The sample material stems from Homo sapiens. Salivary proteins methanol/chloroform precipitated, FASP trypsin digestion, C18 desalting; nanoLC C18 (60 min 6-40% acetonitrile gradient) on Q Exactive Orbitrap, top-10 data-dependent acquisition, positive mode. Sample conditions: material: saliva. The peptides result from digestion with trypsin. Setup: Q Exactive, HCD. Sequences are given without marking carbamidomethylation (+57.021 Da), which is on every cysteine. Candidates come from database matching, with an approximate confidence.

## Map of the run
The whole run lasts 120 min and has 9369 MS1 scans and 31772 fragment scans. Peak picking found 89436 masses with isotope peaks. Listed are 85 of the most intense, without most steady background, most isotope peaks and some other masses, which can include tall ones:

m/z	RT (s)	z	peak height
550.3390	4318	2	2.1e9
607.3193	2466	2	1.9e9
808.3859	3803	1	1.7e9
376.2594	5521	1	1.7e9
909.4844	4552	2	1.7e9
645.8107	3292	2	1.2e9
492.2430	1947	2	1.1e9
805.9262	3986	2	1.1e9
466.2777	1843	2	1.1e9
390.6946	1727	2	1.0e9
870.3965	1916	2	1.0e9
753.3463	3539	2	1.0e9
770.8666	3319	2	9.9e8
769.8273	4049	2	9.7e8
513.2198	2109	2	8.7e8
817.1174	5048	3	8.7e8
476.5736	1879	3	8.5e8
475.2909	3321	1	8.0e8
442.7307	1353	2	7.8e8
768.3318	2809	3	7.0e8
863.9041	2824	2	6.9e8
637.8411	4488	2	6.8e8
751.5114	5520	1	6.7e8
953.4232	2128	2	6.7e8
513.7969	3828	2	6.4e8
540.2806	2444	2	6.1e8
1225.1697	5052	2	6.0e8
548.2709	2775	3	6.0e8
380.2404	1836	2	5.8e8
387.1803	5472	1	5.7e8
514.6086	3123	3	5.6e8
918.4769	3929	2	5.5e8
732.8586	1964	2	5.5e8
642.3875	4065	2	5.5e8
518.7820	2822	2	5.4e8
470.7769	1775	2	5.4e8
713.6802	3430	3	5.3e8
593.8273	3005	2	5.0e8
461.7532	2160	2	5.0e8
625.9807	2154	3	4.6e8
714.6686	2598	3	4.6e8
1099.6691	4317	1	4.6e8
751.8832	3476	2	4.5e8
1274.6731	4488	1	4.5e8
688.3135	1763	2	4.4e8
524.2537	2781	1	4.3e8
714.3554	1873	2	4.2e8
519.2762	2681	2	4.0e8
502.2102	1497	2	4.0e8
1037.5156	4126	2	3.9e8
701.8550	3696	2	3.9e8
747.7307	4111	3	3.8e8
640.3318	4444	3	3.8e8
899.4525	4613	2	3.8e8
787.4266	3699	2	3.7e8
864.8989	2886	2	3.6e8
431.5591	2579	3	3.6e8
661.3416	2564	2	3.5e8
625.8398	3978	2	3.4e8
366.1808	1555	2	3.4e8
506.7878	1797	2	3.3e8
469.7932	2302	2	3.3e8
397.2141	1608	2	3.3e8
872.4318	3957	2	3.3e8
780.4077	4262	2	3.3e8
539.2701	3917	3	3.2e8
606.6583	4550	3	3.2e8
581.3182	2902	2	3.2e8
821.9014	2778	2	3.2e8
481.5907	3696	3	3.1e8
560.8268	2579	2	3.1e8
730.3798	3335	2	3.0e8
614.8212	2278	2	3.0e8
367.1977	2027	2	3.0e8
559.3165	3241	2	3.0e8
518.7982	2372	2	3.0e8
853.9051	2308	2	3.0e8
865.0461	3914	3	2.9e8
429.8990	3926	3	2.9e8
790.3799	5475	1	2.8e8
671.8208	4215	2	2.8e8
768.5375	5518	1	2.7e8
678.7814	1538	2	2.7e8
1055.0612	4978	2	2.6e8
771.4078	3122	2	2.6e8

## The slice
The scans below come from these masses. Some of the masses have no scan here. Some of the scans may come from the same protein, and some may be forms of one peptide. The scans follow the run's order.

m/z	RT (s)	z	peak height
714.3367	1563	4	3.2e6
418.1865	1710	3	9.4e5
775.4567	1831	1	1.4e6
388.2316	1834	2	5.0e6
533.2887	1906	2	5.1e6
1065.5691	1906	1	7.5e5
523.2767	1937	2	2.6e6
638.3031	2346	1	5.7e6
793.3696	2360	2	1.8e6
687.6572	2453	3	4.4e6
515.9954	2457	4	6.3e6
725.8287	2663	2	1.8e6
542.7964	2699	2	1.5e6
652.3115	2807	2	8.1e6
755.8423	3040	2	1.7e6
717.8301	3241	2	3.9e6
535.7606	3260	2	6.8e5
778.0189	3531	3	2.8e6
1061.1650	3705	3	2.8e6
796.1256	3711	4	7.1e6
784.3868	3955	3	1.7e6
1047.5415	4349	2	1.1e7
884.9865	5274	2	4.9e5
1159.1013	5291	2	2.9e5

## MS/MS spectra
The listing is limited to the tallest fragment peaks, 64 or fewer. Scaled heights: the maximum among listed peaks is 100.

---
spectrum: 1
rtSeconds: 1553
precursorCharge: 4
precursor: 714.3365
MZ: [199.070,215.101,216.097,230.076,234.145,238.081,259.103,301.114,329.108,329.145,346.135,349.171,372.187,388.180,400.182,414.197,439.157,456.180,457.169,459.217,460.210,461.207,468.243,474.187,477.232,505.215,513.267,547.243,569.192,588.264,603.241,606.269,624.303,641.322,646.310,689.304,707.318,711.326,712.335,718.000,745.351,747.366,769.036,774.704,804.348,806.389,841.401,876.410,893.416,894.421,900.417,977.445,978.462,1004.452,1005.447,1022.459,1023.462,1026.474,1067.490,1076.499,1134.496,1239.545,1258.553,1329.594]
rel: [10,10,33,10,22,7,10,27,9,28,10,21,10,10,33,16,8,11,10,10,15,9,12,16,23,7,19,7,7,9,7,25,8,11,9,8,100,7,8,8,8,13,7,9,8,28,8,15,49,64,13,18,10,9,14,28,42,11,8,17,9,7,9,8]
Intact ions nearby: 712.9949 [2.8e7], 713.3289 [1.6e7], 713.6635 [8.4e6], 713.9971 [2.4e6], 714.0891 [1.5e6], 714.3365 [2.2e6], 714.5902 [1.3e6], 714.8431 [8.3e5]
Proposed peptides:
1. SQTSQAVTGGHTQIQAGSHTETVEQDR via the M+1 peak (confidence 55%)
2. SQTSQ[Deamidated]AVTGGHTQIQAGSHTETVEQDR (confidence 25%)
3. something else (confidence 20%)
Source protein: Cornulin (CRNN, Q9UBG3)
Ions assigned (first sequence): 547.243 -> y4 | 646.310 -> y5 | 747.366 -> y6 | 876.410 -> y7 | 977.445 -> y8 | 1258.553 -> y11 | 1329.594 -> y12 | 900.417 -> y16 2+ | 1076.499 -> y20 2+ | 718.000 -> y20 3+ | 774.704 -> y22 3+ | 216.097 -> b2 | 1067.490 -> y20-H2O 2+ | 199.070 -> b2-NH3

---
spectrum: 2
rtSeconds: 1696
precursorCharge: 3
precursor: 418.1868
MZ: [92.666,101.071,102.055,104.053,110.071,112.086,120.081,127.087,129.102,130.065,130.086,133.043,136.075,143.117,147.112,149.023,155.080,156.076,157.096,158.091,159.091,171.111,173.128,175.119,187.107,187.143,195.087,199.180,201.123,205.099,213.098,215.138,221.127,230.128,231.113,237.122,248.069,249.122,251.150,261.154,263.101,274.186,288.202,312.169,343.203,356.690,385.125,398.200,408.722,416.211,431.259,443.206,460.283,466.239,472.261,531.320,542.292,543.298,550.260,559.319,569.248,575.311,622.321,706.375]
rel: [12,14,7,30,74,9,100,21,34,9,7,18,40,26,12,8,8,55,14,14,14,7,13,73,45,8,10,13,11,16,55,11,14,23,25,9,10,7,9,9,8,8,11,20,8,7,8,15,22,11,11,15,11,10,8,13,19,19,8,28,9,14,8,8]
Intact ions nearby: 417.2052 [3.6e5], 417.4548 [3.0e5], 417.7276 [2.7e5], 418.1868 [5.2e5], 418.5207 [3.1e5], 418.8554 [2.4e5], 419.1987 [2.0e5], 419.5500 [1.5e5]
Proposed peptides:
1. KGETFSCMVGH (confidence 99%)
Source protein: Immunoglobulin alpha-2 heavy chain (P0DOX2) (or a close relative)
Ions assigned: 156.076 -> y1 | 213.098 -> y2 | 312.169 -> y3 | 443.206 -> y4 | 416.211 -> b4 | 195.087 -> y2-H2O | 398.200 -> b4-H2O | 102.055 -> immonium E | 104.053 -> immonium M | 110.071 -> immonium H | 120.081 -> immonium F | 133.043 -> immonium C(cam)

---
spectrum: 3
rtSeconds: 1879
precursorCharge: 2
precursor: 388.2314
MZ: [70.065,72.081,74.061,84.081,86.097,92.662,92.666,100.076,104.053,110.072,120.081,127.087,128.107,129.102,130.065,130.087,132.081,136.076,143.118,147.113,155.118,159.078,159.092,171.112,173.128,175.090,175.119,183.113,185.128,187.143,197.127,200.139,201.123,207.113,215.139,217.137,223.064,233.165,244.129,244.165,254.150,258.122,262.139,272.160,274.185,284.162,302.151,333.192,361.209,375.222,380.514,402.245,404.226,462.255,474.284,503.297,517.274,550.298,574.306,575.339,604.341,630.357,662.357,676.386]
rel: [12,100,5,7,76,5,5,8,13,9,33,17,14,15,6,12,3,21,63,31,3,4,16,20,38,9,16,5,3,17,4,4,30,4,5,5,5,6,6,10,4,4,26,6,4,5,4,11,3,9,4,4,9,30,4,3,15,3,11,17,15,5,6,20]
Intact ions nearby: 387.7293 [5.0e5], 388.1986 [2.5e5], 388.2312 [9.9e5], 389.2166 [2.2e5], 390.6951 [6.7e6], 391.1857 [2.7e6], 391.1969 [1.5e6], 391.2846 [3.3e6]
Proposed peptides:
1. VTLTVDK (confidence 99%)
Ions assigned: 147.113 -> y1 | 262.139 -> y2 | 361.209 -> y3 | 462.255 -> y4 | 575.339 -> y5 | 676.386 -> y6 | 201.123 -> b2 | 129.102 -> y1-H2O | 130.087 -> y1-NH3 | 244.129 -> y2-H2O | 183.113 -> b2-H2O | 173.128 -> a2 | 187.143 -> int TL-CO | 197.127 -> int TL-H2O | 215.139 -> int TL | 72.081 -> immonium V | 74.061 -> immonium T | 84.081 -> immonium K-NH3 | 86.097 -> immonium L/I

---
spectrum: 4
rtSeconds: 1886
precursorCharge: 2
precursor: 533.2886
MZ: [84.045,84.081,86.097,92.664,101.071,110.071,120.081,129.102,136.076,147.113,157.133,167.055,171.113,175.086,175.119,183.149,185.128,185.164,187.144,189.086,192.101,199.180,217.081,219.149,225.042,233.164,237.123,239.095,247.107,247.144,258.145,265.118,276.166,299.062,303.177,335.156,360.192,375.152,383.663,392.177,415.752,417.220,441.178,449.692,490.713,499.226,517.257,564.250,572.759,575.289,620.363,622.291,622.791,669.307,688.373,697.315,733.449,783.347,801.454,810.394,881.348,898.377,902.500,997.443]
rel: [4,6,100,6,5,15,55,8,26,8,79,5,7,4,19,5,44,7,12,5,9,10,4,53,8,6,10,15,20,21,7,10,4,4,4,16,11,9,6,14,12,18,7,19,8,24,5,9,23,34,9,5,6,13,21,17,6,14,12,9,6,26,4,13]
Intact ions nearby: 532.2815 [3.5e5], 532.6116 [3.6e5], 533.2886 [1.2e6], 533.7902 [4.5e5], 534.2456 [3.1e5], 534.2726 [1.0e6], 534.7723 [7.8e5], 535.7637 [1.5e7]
Proposed peptides:
1. TYISLANQR (confidence 95%)
Source protein: Hydrocephalus-inducing protein homolog (HYDIN, Q4G0P3)
Ions assigned: 175.119 -> y1 | 303.177 -> y2 | 417.220 -> y3 | 688.373 -> y6 | 801.454 -> y7 | 265.118 -> b2 | 247.107 -> b2-H2O | 360.192 -> b3-H2O | 237.123 -> a2 | 84.045 -> immonium Q-NH3 | 86.097 -> immonium L/I | 101.071 -> immonium Q | 136.076 -> immonium Y

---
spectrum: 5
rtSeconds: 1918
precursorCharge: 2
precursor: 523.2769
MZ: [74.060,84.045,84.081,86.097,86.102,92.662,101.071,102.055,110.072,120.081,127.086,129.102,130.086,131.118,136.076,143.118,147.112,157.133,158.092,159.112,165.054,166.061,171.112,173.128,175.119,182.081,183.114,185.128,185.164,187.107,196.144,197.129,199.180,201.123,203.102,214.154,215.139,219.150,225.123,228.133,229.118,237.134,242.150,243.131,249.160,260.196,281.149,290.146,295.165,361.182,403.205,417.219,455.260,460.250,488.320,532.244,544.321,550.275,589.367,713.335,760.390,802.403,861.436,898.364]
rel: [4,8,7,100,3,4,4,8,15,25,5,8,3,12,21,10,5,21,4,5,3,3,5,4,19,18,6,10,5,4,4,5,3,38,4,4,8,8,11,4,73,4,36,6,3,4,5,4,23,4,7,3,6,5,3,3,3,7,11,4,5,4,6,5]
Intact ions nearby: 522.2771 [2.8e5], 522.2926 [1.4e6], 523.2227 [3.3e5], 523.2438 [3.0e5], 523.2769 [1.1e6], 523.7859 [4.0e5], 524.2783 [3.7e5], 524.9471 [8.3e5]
Proposed peptides:
1. AIGSREHIY (confidence 85%)
2. something else (confidence 15%)
Source protein: Hydrocephalus-inducing protein homolog (HYDIN, Q4G0P3)
Ions assigned: 182.081 -> y1 | 295.165 -> y2 | 185.128 -> b2 | 242.150 -> b3 | 157.133 -> a2 | 214.154 -> a3 | 84.045 -> immonium E-H2O | 86.097 -> immonium L/I | 102.055 -> immonium E | 110.072 -> immonium H | 136.076 -> immonium Y

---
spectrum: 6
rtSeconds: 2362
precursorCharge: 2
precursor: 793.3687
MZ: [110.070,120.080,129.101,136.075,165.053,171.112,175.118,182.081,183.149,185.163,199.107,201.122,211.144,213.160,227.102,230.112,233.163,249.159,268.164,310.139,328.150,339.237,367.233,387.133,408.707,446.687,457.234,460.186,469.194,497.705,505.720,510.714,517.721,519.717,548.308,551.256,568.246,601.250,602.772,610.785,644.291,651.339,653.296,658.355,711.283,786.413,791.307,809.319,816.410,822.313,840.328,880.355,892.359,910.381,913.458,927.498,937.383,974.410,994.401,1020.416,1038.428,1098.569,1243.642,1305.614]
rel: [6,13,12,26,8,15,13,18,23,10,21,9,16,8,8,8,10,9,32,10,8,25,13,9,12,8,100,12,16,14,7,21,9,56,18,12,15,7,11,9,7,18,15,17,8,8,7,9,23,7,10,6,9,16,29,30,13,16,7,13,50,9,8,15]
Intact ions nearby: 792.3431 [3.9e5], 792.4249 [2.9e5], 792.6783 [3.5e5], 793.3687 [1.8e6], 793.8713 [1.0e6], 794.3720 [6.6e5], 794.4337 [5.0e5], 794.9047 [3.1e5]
Proposed peptides:
1. TPECPSHTQPLGVY (confidence 99%)
Source protein: Immunoglobulin delta heavy chain (P0DOX3) (or a close relative)
Ions assigned: 182.081 -> y1 | 548.308 -> y5 | 1098.569 -> y10 | 199.107 -> b2 | 328.150 -> b3 | 809.319 -> b7 | 910.381 -> b8 | 1038.428 -> b9 | 519.717 -> b9 2+ | 568.246 -> b10 2+ | 653.296 -> b12 2+ | 310.139 -> b3-H2O | 791.307 -> b7-H2O | 892.359 -> b8-H2O | 446.687 -> b8-H2O 2+ | 1020.416 -> b9-H2O | 510.714 -> b9-H2O 2+ | 644.291 -> b12-H2O 2+ | 171.112 -> a2 | 268.164 -> int PLG | 367.233 -> int PLGV | 387.133 -> int PEC | 551.256 -> int PSHTQ | 110.070 -> immonium H | 136.075 -> immonium Y

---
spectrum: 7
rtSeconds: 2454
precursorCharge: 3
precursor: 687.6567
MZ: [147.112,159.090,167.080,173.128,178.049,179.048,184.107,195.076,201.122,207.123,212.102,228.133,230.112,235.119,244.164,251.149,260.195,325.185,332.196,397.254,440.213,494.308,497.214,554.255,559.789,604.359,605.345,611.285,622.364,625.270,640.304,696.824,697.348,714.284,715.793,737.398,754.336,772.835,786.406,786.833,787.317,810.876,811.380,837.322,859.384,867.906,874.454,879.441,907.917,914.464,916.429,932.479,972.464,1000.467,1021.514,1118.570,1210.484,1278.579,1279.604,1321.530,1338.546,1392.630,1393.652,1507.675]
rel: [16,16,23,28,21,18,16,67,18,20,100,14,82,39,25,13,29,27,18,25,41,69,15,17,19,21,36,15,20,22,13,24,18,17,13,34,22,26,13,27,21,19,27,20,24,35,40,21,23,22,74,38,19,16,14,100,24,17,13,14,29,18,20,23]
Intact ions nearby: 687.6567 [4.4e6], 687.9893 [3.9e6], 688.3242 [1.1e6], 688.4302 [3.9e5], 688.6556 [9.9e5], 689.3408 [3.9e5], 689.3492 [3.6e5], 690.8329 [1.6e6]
Proposed peptides:
1. TQPNLDNCPFHDQPHLK (confidence 99%)
Source protein: Cystatin-C (CST3, P01034)
Ions assigned: 147.112 -> y1 | 260.195 -> y2 | 397.254 -> y3 | 494.308 -> y4 | 622.364 -> y5 | 737.398 -> y6 | 874.454 -> y7 | 1021.514 -> y8 | 1118.570 -> y9 | 559.789 -> y9 2+ | 1278.579 -> y10 | 1392.630 -> y11 | 696.824 -> y11 2+ | 1507.675 -> y12 | 754.336 -> y12 2+ | 810.876 -> y13 2+ | 867.906 -> y14 2+ | 916.429 -> y15 2+ | 611.285 -> y15 3+ | 230.112 -> b2 | 605.345 -> y5-NH3 | 859.384 -> y14-NH3 2+ | 907.917 -> y15-NH3 2+ | 212.102 -> b2-H2O | 207.123 -> int PH-CO | 228.133 -> int NL | 235.119 -> int PH | 251.149 -> int HL | 325.185 -> int PNL | 440.213 -> int PNLD | 497.214 -> int PFHD | 554.255 -> int PNLDN | 625.270 -> int PFHDQ | 714.284 -> int PNLDNC | 811.380 -> y13 2+ isotope

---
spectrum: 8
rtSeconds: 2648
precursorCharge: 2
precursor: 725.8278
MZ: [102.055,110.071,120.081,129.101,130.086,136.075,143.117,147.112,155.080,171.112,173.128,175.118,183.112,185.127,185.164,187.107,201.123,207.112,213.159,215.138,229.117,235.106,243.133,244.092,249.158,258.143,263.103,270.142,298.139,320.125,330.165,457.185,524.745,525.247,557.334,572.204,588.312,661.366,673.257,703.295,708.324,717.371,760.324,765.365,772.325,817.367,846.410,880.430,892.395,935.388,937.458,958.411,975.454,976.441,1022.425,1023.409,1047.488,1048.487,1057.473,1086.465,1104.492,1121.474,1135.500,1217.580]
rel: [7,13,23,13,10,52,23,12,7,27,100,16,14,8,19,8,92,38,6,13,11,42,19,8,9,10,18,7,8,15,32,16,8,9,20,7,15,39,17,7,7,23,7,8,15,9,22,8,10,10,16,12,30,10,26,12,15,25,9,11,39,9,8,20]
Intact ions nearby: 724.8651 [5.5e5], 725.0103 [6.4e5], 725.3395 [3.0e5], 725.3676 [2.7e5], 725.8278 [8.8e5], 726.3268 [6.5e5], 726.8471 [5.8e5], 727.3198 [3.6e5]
Proposed peptides:
1. SLEVSYVTDHGPM[Oxidation] (confidence 95%)
Source protein: Immunoglobulin delta heavy chain (P0DOX3) (or a close relative)
Ions assigned: 263.103 -> y2 | 320.125 -> y3 | 457.185 -> y4 | 572.204 -> y5 | 673.257 -> y6 | 772.325 -> y7 | 935.388 -> y8 | 1022.425 -> y9 | 1121.474 -> y10 | 201.123 -> b2 | 330.165 -> b3 | 708.324 -> y7-CH4SO | 183.112 -> b2-H2O | 976.441 -> b9-H2O | 173.128 -> a2 | 102.055 -> immonium E | 110.071 -> immonium H | 136.075 -> immonium Y
Another precursor seems to contribute: AYLEEECPATLR (2+), giving 175.118 -> y1 | 235.106 -> b2 | 557.334 -> y5 | 717.371 -> y6 | 846.410 -> y7 | 975.454 -> y8 | 1104.492 -> y9 | 1217.580 -> y10

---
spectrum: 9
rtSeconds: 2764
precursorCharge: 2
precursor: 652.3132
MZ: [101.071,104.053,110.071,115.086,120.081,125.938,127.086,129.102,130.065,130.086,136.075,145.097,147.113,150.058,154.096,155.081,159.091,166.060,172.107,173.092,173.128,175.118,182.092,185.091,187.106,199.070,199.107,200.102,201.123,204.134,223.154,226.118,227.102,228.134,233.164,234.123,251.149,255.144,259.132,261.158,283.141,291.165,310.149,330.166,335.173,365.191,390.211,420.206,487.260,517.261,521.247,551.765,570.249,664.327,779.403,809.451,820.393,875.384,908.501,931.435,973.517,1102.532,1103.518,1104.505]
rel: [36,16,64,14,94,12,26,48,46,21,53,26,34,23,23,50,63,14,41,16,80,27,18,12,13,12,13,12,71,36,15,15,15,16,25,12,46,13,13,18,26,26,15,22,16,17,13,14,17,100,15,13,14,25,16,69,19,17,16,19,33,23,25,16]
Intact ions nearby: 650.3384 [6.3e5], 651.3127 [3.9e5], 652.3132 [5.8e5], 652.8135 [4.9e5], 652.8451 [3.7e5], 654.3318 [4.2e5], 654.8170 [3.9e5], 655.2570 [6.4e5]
Relative to scan 8, the neutral mass is about 147.03 Da lighter. Recurring here: that scan's b2 and b3. Shifted by that mass: that scan's y3 to 173.092 (y2 here), y4 to 310.149 (y3 here), y9 to 875.384 (y8 here).
Proposed peptides:
1. SLEVSYVTDHGP (confidence 65%)
2. something else (confidence 35%)
Source protein: Immunoglobulin delta heavy chain (P0DOX3) (or a close relative), if the peptide is right
Ions assigned: 173.092 -> y2 | 310.149 -> y3 | 875.384 -> y8 | 201.123 -> b2 | 330.166 -> b3 | 155.081 -> y2-H2O | 173.128 -> a2 | 110.071 -> immonium H | 136.075 -> immonium Y

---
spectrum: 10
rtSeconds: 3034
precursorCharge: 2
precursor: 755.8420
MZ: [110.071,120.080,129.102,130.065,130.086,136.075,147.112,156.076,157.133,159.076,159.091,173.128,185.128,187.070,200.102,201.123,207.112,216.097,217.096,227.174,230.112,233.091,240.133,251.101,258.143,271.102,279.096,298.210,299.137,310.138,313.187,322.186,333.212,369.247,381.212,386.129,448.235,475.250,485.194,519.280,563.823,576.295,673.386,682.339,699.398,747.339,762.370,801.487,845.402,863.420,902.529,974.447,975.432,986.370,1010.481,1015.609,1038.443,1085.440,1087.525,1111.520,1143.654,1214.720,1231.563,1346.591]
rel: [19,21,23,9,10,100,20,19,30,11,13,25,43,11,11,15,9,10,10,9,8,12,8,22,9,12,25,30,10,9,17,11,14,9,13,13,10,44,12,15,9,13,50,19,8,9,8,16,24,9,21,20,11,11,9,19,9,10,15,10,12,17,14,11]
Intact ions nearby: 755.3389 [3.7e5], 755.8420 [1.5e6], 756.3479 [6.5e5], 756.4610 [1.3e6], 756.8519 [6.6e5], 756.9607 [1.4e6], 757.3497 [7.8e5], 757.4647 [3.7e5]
Proposed peptides:
1. QPTVVGEEWVDDH (confidence 80%)
2. something else (confidence 20%)
Source protein: Cornulin (CRNN, Q9UBG3), if the peptide is right
Ions assigned: 156.076 -> y1 | 271.102 -> y2 | 386.129 -> y3 | 485.194 -> y4 | 986.370 -> y8 | 1085.440 -> y9 | 310.138 -> b3-NH3 | 747.339 -> p-NH3 2+ | 110.071 -> immonium H | 159.091 -> immonium W

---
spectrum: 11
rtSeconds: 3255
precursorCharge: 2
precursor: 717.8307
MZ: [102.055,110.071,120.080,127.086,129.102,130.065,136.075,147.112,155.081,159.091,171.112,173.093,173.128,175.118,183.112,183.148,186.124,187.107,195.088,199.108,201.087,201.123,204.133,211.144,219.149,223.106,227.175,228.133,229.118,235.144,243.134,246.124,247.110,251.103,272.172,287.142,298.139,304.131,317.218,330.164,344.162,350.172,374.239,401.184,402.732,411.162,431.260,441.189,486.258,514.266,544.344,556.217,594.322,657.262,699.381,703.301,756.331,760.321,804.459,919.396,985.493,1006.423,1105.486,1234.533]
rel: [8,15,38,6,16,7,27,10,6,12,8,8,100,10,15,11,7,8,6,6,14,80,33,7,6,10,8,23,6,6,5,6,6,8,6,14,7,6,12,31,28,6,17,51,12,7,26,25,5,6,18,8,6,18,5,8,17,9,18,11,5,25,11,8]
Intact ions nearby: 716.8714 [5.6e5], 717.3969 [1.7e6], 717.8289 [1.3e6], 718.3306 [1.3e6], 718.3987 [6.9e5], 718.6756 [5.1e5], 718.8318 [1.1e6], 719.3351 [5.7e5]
Against scan 8, the neutral mass is about 15.99 Da lighter. Recurring here: scan 8's b2 and b3. Shifted by that mass: scan 8's y2 to 247.110, y3 to 304.131, y4 to 441.189, y5 to 556.217, y6 to 657.262.
Proposed peptides:
1. SLEVSYVTDHGPM (confidence 99%)
Source protein: Immunoglobulin delta heavy chain (P0DOX3) (or a close relative)
Ions assigned: 247.110 -> y2 | 304.131 -> y3 | 441.189 -> y4 | 556.217 -> y5 | 657.262 -> y6 | 756.331 -> y7 | 919.396 -> y8 | 1006.423 -> y9 | 1105.486 -> y10 | 1234.533 -> y11 | 201.123 -> b2 | 330.164 -> b3 | 183.112 -> b2-H2O | 173.128 -> a2 | 127.086 -> int GP-CO | 155.081 -> int GP | 187.107 -> int VS | 195.088 -> int HG | 223.106 -> int SY-CO | 229.118 -> int EV | 243.134 -> int LE | 251.103 -> int SY | 350.172 -> int VSY | 411.162 -> int TDHG | 102.055 -> immonium E | 110.071 -> immonium H | 136.075 -> immonium Y

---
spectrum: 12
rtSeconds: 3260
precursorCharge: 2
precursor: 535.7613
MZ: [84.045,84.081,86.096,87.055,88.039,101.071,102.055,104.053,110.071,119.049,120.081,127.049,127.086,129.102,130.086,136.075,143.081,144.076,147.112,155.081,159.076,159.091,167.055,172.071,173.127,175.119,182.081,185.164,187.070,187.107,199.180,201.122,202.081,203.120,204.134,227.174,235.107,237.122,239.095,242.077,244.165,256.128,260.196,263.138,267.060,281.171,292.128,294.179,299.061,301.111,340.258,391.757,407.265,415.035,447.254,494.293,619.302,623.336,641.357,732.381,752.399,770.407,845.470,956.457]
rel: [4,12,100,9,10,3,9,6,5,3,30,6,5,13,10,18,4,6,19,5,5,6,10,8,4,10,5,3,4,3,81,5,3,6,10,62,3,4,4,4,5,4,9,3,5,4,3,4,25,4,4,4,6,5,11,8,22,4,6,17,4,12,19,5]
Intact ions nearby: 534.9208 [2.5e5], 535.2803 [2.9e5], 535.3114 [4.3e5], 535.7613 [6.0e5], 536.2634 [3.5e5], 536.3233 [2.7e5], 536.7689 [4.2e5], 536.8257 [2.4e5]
Proposed peptides:
1. NGEEFSFLK (confidence 99%)
Source protein: Neuroserpin (SERPINI1, Q99574)
Ions assigned: 147.112 -> y1 | 260.196 -> y2 | 407.265 -> y3 | 494.293 -> y4 | 641.357 -> y5 | 770.407 -> y6 | 956.457 -> y8 | 172.071 -> b2 | 301.111 -> b3 | 129.102 -> y1-H2O | 130.086 -> y1-NH3 | 752.399 -> y6-H2O | 87.055 -> a1 | 144.076 -> a2 | 84.045 -> immonium E-H2O | 84.081 -> immonium K-NH3 | 86.096 -> immonium L/I | 102.055 -> immonium E | 120.081 -> immonium F

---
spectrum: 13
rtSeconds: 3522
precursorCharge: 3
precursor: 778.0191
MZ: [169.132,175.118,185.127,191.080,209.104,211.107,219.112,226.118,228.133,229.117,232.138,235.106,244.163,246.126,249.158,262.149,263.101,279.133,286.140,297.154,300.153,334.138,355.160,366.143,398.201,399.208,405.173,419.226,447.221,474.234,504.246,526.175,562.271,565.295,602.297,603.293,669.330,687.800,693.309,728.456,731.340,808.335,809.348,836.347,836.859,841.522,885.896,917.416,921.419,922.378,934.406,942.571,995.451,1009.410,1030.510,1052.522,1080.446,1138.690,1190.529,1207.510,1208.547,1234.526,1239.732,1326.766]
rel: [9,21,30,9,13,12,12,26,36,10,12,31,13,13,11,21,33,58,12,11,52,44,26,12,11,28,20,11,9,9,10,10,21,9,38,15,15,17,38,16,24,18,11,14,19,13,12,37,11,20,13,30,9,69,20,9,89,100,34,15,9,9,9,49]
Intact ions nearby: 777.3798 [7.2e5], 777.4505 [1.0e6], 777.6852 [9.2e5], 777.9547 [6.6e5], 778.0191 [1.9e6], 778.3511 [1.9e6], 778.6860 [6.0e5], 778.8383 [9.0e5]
Proposed peptides: not identified

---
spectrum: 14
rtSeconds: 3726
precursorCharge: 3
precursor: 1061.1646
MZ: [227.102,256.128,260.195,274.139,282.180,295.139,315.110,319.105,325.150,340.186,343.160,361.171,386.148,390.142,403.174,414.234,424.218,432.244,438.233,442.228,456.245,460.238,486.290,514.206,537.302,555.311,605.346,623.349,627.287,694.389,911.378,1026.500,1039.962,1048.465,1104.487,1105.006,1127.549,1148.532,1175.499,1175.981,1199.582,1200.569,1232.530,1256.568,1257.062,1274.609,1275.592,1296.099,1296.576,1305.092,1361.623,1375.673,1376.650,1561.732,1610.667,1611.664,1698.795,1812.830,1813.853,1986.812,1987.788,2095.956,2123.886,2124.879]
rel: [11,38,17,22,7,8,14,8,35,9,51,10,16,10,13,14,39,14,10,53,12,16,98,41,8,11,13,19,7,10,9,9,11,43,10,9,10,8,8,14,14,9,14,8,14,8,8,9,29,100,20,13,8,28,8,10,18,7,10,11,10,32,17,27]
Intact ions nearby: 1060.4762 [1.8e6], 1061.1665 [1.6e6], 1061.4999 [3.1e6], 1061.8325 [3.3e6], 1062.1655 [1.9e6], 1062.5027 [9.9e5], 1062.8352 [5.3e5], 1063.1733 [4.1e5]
Proposed peptides:
1. SVSSVLPGCAQPWNHGETFTCTAAHPELK (confidence 99%)
Source protein: Immunoglobulin alpha-2 heavy chain (P0DOX2) (or a close relative)
Ions assigned: 260.195 -> y2 | 486.290 -> y4 | 623.349 -> y5 | 694.389 -> y6 | 1026.500 -> y9 | 1127.549 -> y10 | 1274.609 -> y11 | 1375.673 -> y12 | 1561.732 -> y14 | 1698.795 -> y15 | 1812.830 -> y16 | 2095.956 -> y18 | 1256.568 -> y22 2+ | 1305.092 -> y23 2+ | 1361.623 -> y24 2+ | 274.139 -> b3 | 361.171 -> b4 | 460.238 -> b5 | 605.346 -> y5-H2O | 1039.962 -> y18-NH3 2+ | 1296.576 -> y23-NH3 2+ | 256.128 -> b3-H2O | 343.160 -> b4-H2O | 442.228 -> b5-H2O | 555.311 -> b6-H2O | 432.244 -> a5 | 227.102 -> int PE | 315.110 -> int PGC | 340.186 -> int PEL | 386.148 -> int PGCA | 514.206 -> int PGCAQ | 1257.062 -> y22 2+ isotope

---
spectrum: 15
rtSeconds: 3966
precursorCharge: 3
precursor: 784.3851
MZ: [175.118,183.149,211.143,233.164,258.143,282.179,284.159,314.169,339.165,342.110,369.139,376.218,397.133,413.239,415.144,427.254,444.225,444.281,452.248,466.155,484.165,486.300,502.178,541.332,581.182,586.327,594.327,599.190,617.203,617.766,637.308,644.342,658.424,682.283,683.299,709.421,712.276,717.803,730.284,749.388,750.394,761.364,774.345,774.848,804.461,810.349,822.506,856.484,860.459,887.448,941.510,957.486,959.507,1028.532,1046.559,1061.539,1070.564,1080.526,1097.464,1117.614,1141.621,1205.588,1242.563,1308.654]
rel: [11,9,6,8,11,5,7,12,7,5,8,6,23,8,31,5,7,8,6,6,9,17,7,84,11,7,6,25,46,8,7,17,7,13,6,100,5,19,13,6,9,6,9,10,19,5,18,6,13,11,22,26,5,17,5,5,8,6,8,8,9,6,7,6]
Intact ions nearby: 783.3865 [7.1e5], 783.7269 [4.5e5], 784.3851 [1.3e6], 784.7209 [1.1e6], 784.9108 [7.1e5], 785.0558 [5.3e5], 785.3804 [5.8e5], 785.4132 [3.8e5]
Proposed peptides:
1. KGETFSCMVGHEALPLAFTQK (confidence 90%)
Source protein: Immunoglobulin alpha-2 heavy chain (P0DOX2) (or a close relative)
Ions assigned: 376.218 -> y3 | 594.327 -> y5 | 804.461 -> y7 | 1117.614 -> y10 | 810.349 -> b7 | 1097.464 -> b10 | 617.766 -> b11 2+ | 682.283 -> b12 2+ | 717.803 -> b13 2+ | 774.345 -> b14 2+ | 258.143 -> y2-NH3 | 774.848 -> b14 2+ isotope

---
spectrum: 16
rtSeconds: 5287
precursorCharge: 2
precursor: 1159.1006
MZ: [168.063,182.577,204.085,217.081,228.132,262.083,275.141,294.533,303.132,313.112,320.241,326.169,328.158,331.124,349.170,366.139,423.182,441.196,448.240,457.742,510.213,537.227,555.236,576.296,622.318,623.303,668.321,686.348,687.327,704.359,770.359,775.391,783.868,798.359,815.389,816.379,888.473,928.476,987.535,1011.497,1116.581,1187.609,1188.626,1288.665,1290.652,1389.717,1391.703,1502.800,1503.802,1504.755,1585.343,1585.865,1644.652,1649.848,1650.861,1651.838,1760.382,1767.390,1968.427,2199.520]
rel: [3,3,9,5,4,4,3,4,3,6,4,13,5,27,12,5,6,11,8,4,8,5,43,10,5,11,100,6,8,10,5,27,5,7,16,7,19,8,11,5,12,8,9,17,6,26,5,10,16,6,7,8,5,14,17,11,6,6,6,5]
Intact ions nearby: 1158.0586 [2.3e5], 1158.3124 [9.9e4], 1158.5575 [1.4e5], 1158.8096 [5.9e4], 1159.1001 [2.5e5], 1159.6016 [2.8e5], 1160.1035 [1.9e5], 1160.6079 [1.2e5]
Proposed peptides:
1. [Gln->pyro-Glu]-QITDNIFLTTAEVIAQQVSDK (confidence 99%)
Source protein: NADP-dependent malic enzyme (ME1, P48163)
Ions assigned: 349.170 -> y3 | 448.240 -> y4 | 576.296 -> y5 | 704.359 -> y6 | 775.391 -> y7 | 888.473 -> y8 | 987.535 -> y9 | 1116.581 -> y10 | 1187.609 -> y11 | 1288.665 -> y12 | 1389.717 -> y13 | 1502.800 -> y14 | 1649.848 -> y15 | 326.169 -> b3 | 441.196 -> b4 | 555.236 -> b5 | 668.321 -> b6 | 815.389 -> b7 | 928.476 -> b8 | 686.348 -> y6-H2O | 687.327 -> y6-NH3 | 423.182 -> b4-H2O | 537.227 -> b5-H2O | 798.359 -> b7-NH3 | 1011.497 -> b9-H2O | 217.081 -> int TD | 228.132 -> int NI | 313.112 -> int TDN-H2O | 328.158 -> int AQQ | 331.124 -> int TDN | 1503.802 -> y14 isotope | 1650.861 -> y15 isotope

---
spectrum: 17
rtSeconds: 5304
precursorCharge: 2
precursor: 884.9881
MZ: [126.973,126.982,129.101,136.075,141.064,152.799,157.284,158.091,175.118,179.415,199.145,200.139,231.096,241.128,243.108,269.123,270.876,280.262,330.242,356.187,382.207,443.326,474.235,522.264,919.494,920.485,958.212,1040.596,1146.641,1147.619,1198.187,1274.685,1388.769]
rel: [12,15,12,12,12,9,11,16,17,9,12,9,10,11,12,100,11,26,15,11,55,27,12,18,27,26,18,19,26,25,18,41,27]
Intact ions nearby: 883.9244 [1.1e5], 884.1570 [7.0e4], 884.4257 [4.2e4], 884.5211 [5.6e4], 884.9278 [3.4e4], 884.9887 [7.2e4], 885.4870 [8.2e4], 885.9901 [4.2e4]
Proposed peptides:
1. [Carbamyl]-PQLLQNINGIIEAFR (confidence 85%)
2. something else (confidence 15%)
Source protein: Cornulin (CRNN, Q9UBG3)
Ions assigned: 175.118 -> y1 | 522.264 -> y4 | 919.494 -> y8 | 1274.685 -> y11 | 141.064 -> b1 | 269.123 -> b2 | 382.207 -> b3 | 158.091 -> y1-NH3 | 241.128 -> a2 | 243.108 -> int QN

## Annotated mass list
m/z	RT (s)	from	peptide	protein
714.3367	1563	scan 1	SQTSQAVTGGHTQIQAGSHTETVEQDR via the M+1 peak (modification uncertain)	CRNN
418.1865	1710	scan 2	KGETFSCMVGH	Immunoglobulin alpha-2 heavy chain (P0DOX2) (or a close relative)
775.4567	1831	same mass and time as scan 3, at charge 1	VTLTVDK	-
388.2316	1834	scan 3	VTLTVDK	-
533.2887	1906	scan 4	TYISLANQR	HYDIN
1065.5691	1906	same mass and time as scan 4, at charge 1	TYISLANQR	HYDIN
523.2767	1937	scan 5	AIGSREHIY	HYDIN
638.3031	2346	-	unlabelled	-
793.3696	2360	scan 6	TPECPSHTQPLGVY	Immunoglobulin delta heavy chain (P0DOX3) (or a close relative)
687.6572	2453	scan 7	TQPNLDNCPFHDQPHLK	CST3
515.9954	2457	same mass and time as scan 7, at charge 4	TQPNLDNCPFHDQPHLK	CST3
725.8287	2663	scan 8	SLEVSYVTDHGPM[Oxidation]	Immunoglobulin delta heavy chain (P0DOX3) (or a close relative)
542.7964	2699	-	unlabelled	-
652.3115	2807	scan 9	SLEVSYVTDHGP (uncertain)	Immunoglobulin delta heavy chain (P0DOX3) (or a close relative), if the peptide is right
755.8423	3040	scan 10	QPTVVGEEWVDDH (uncertain)	CRNN, if the peptide is right
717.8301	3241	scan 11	SLEVSYVTDHGPM	Immunoglobulin delta heavy chain (P0DOX3) (or a close relative)
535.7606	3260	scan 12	NGEEFSFLK	SERPINI1
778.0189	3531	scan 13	unlabelled	-
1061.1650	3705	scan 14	SVSSVLPGCAQPWNHGETFTCTAAHPELK	Immunoglobulin alpha-2 heavy chain (P0DOX2) (or a close relative)
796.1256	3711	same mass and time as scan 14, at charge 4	SVSSVLPGCAQPWNHGETFTCTAAHPELK	Immunoglobulin alpha-2 heavy chain (P0DOX2) (or a close relative)
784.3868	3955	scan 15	KGETFSCMVGHEALPLAFTQK	Immunoglobulin alpha-2 heavy chain (P0DOX2) (or a close relative)
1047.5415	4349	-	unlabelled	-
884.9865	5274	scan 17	[Carbamyl]-PQLLQNINGIIEAFR	CRNN
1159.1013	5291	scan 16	[Gln->pyro-Glu]-QITDNIFLTTAEVIAQQVSDK	ME1

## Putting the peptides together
- Scans 1 and 17: 2 peptides of Cornulin (CRNN, Q9UBG3). These scans cover residues 2-16 and 336-362 of its 495 residues. Scan 10 may belong here too.
- Scans 2, 14 and 15: 3 peptides of Immunoglobulin alpha-2 heavy chain (P0DOX2). These scans cover residues 286-314 and 409-429 of its 455 residues. Each could also come from a close relative.
- Scans 4 and 5: 2 peptides of Hydrocephalus-inducing protein homolog (HYDIN, Q4G0P3). These scans cover residues 309-317 and 2254-2262 of its 5121 residues.
- Scans 6, 8 and 11: 2 peptides of Immunoglobulin delta heavy chain (P0DOX3). These scans cover residues 287-300 and 500-512 of its 512 residues. Each could also come from a close relative. Scan 9 may belong here too.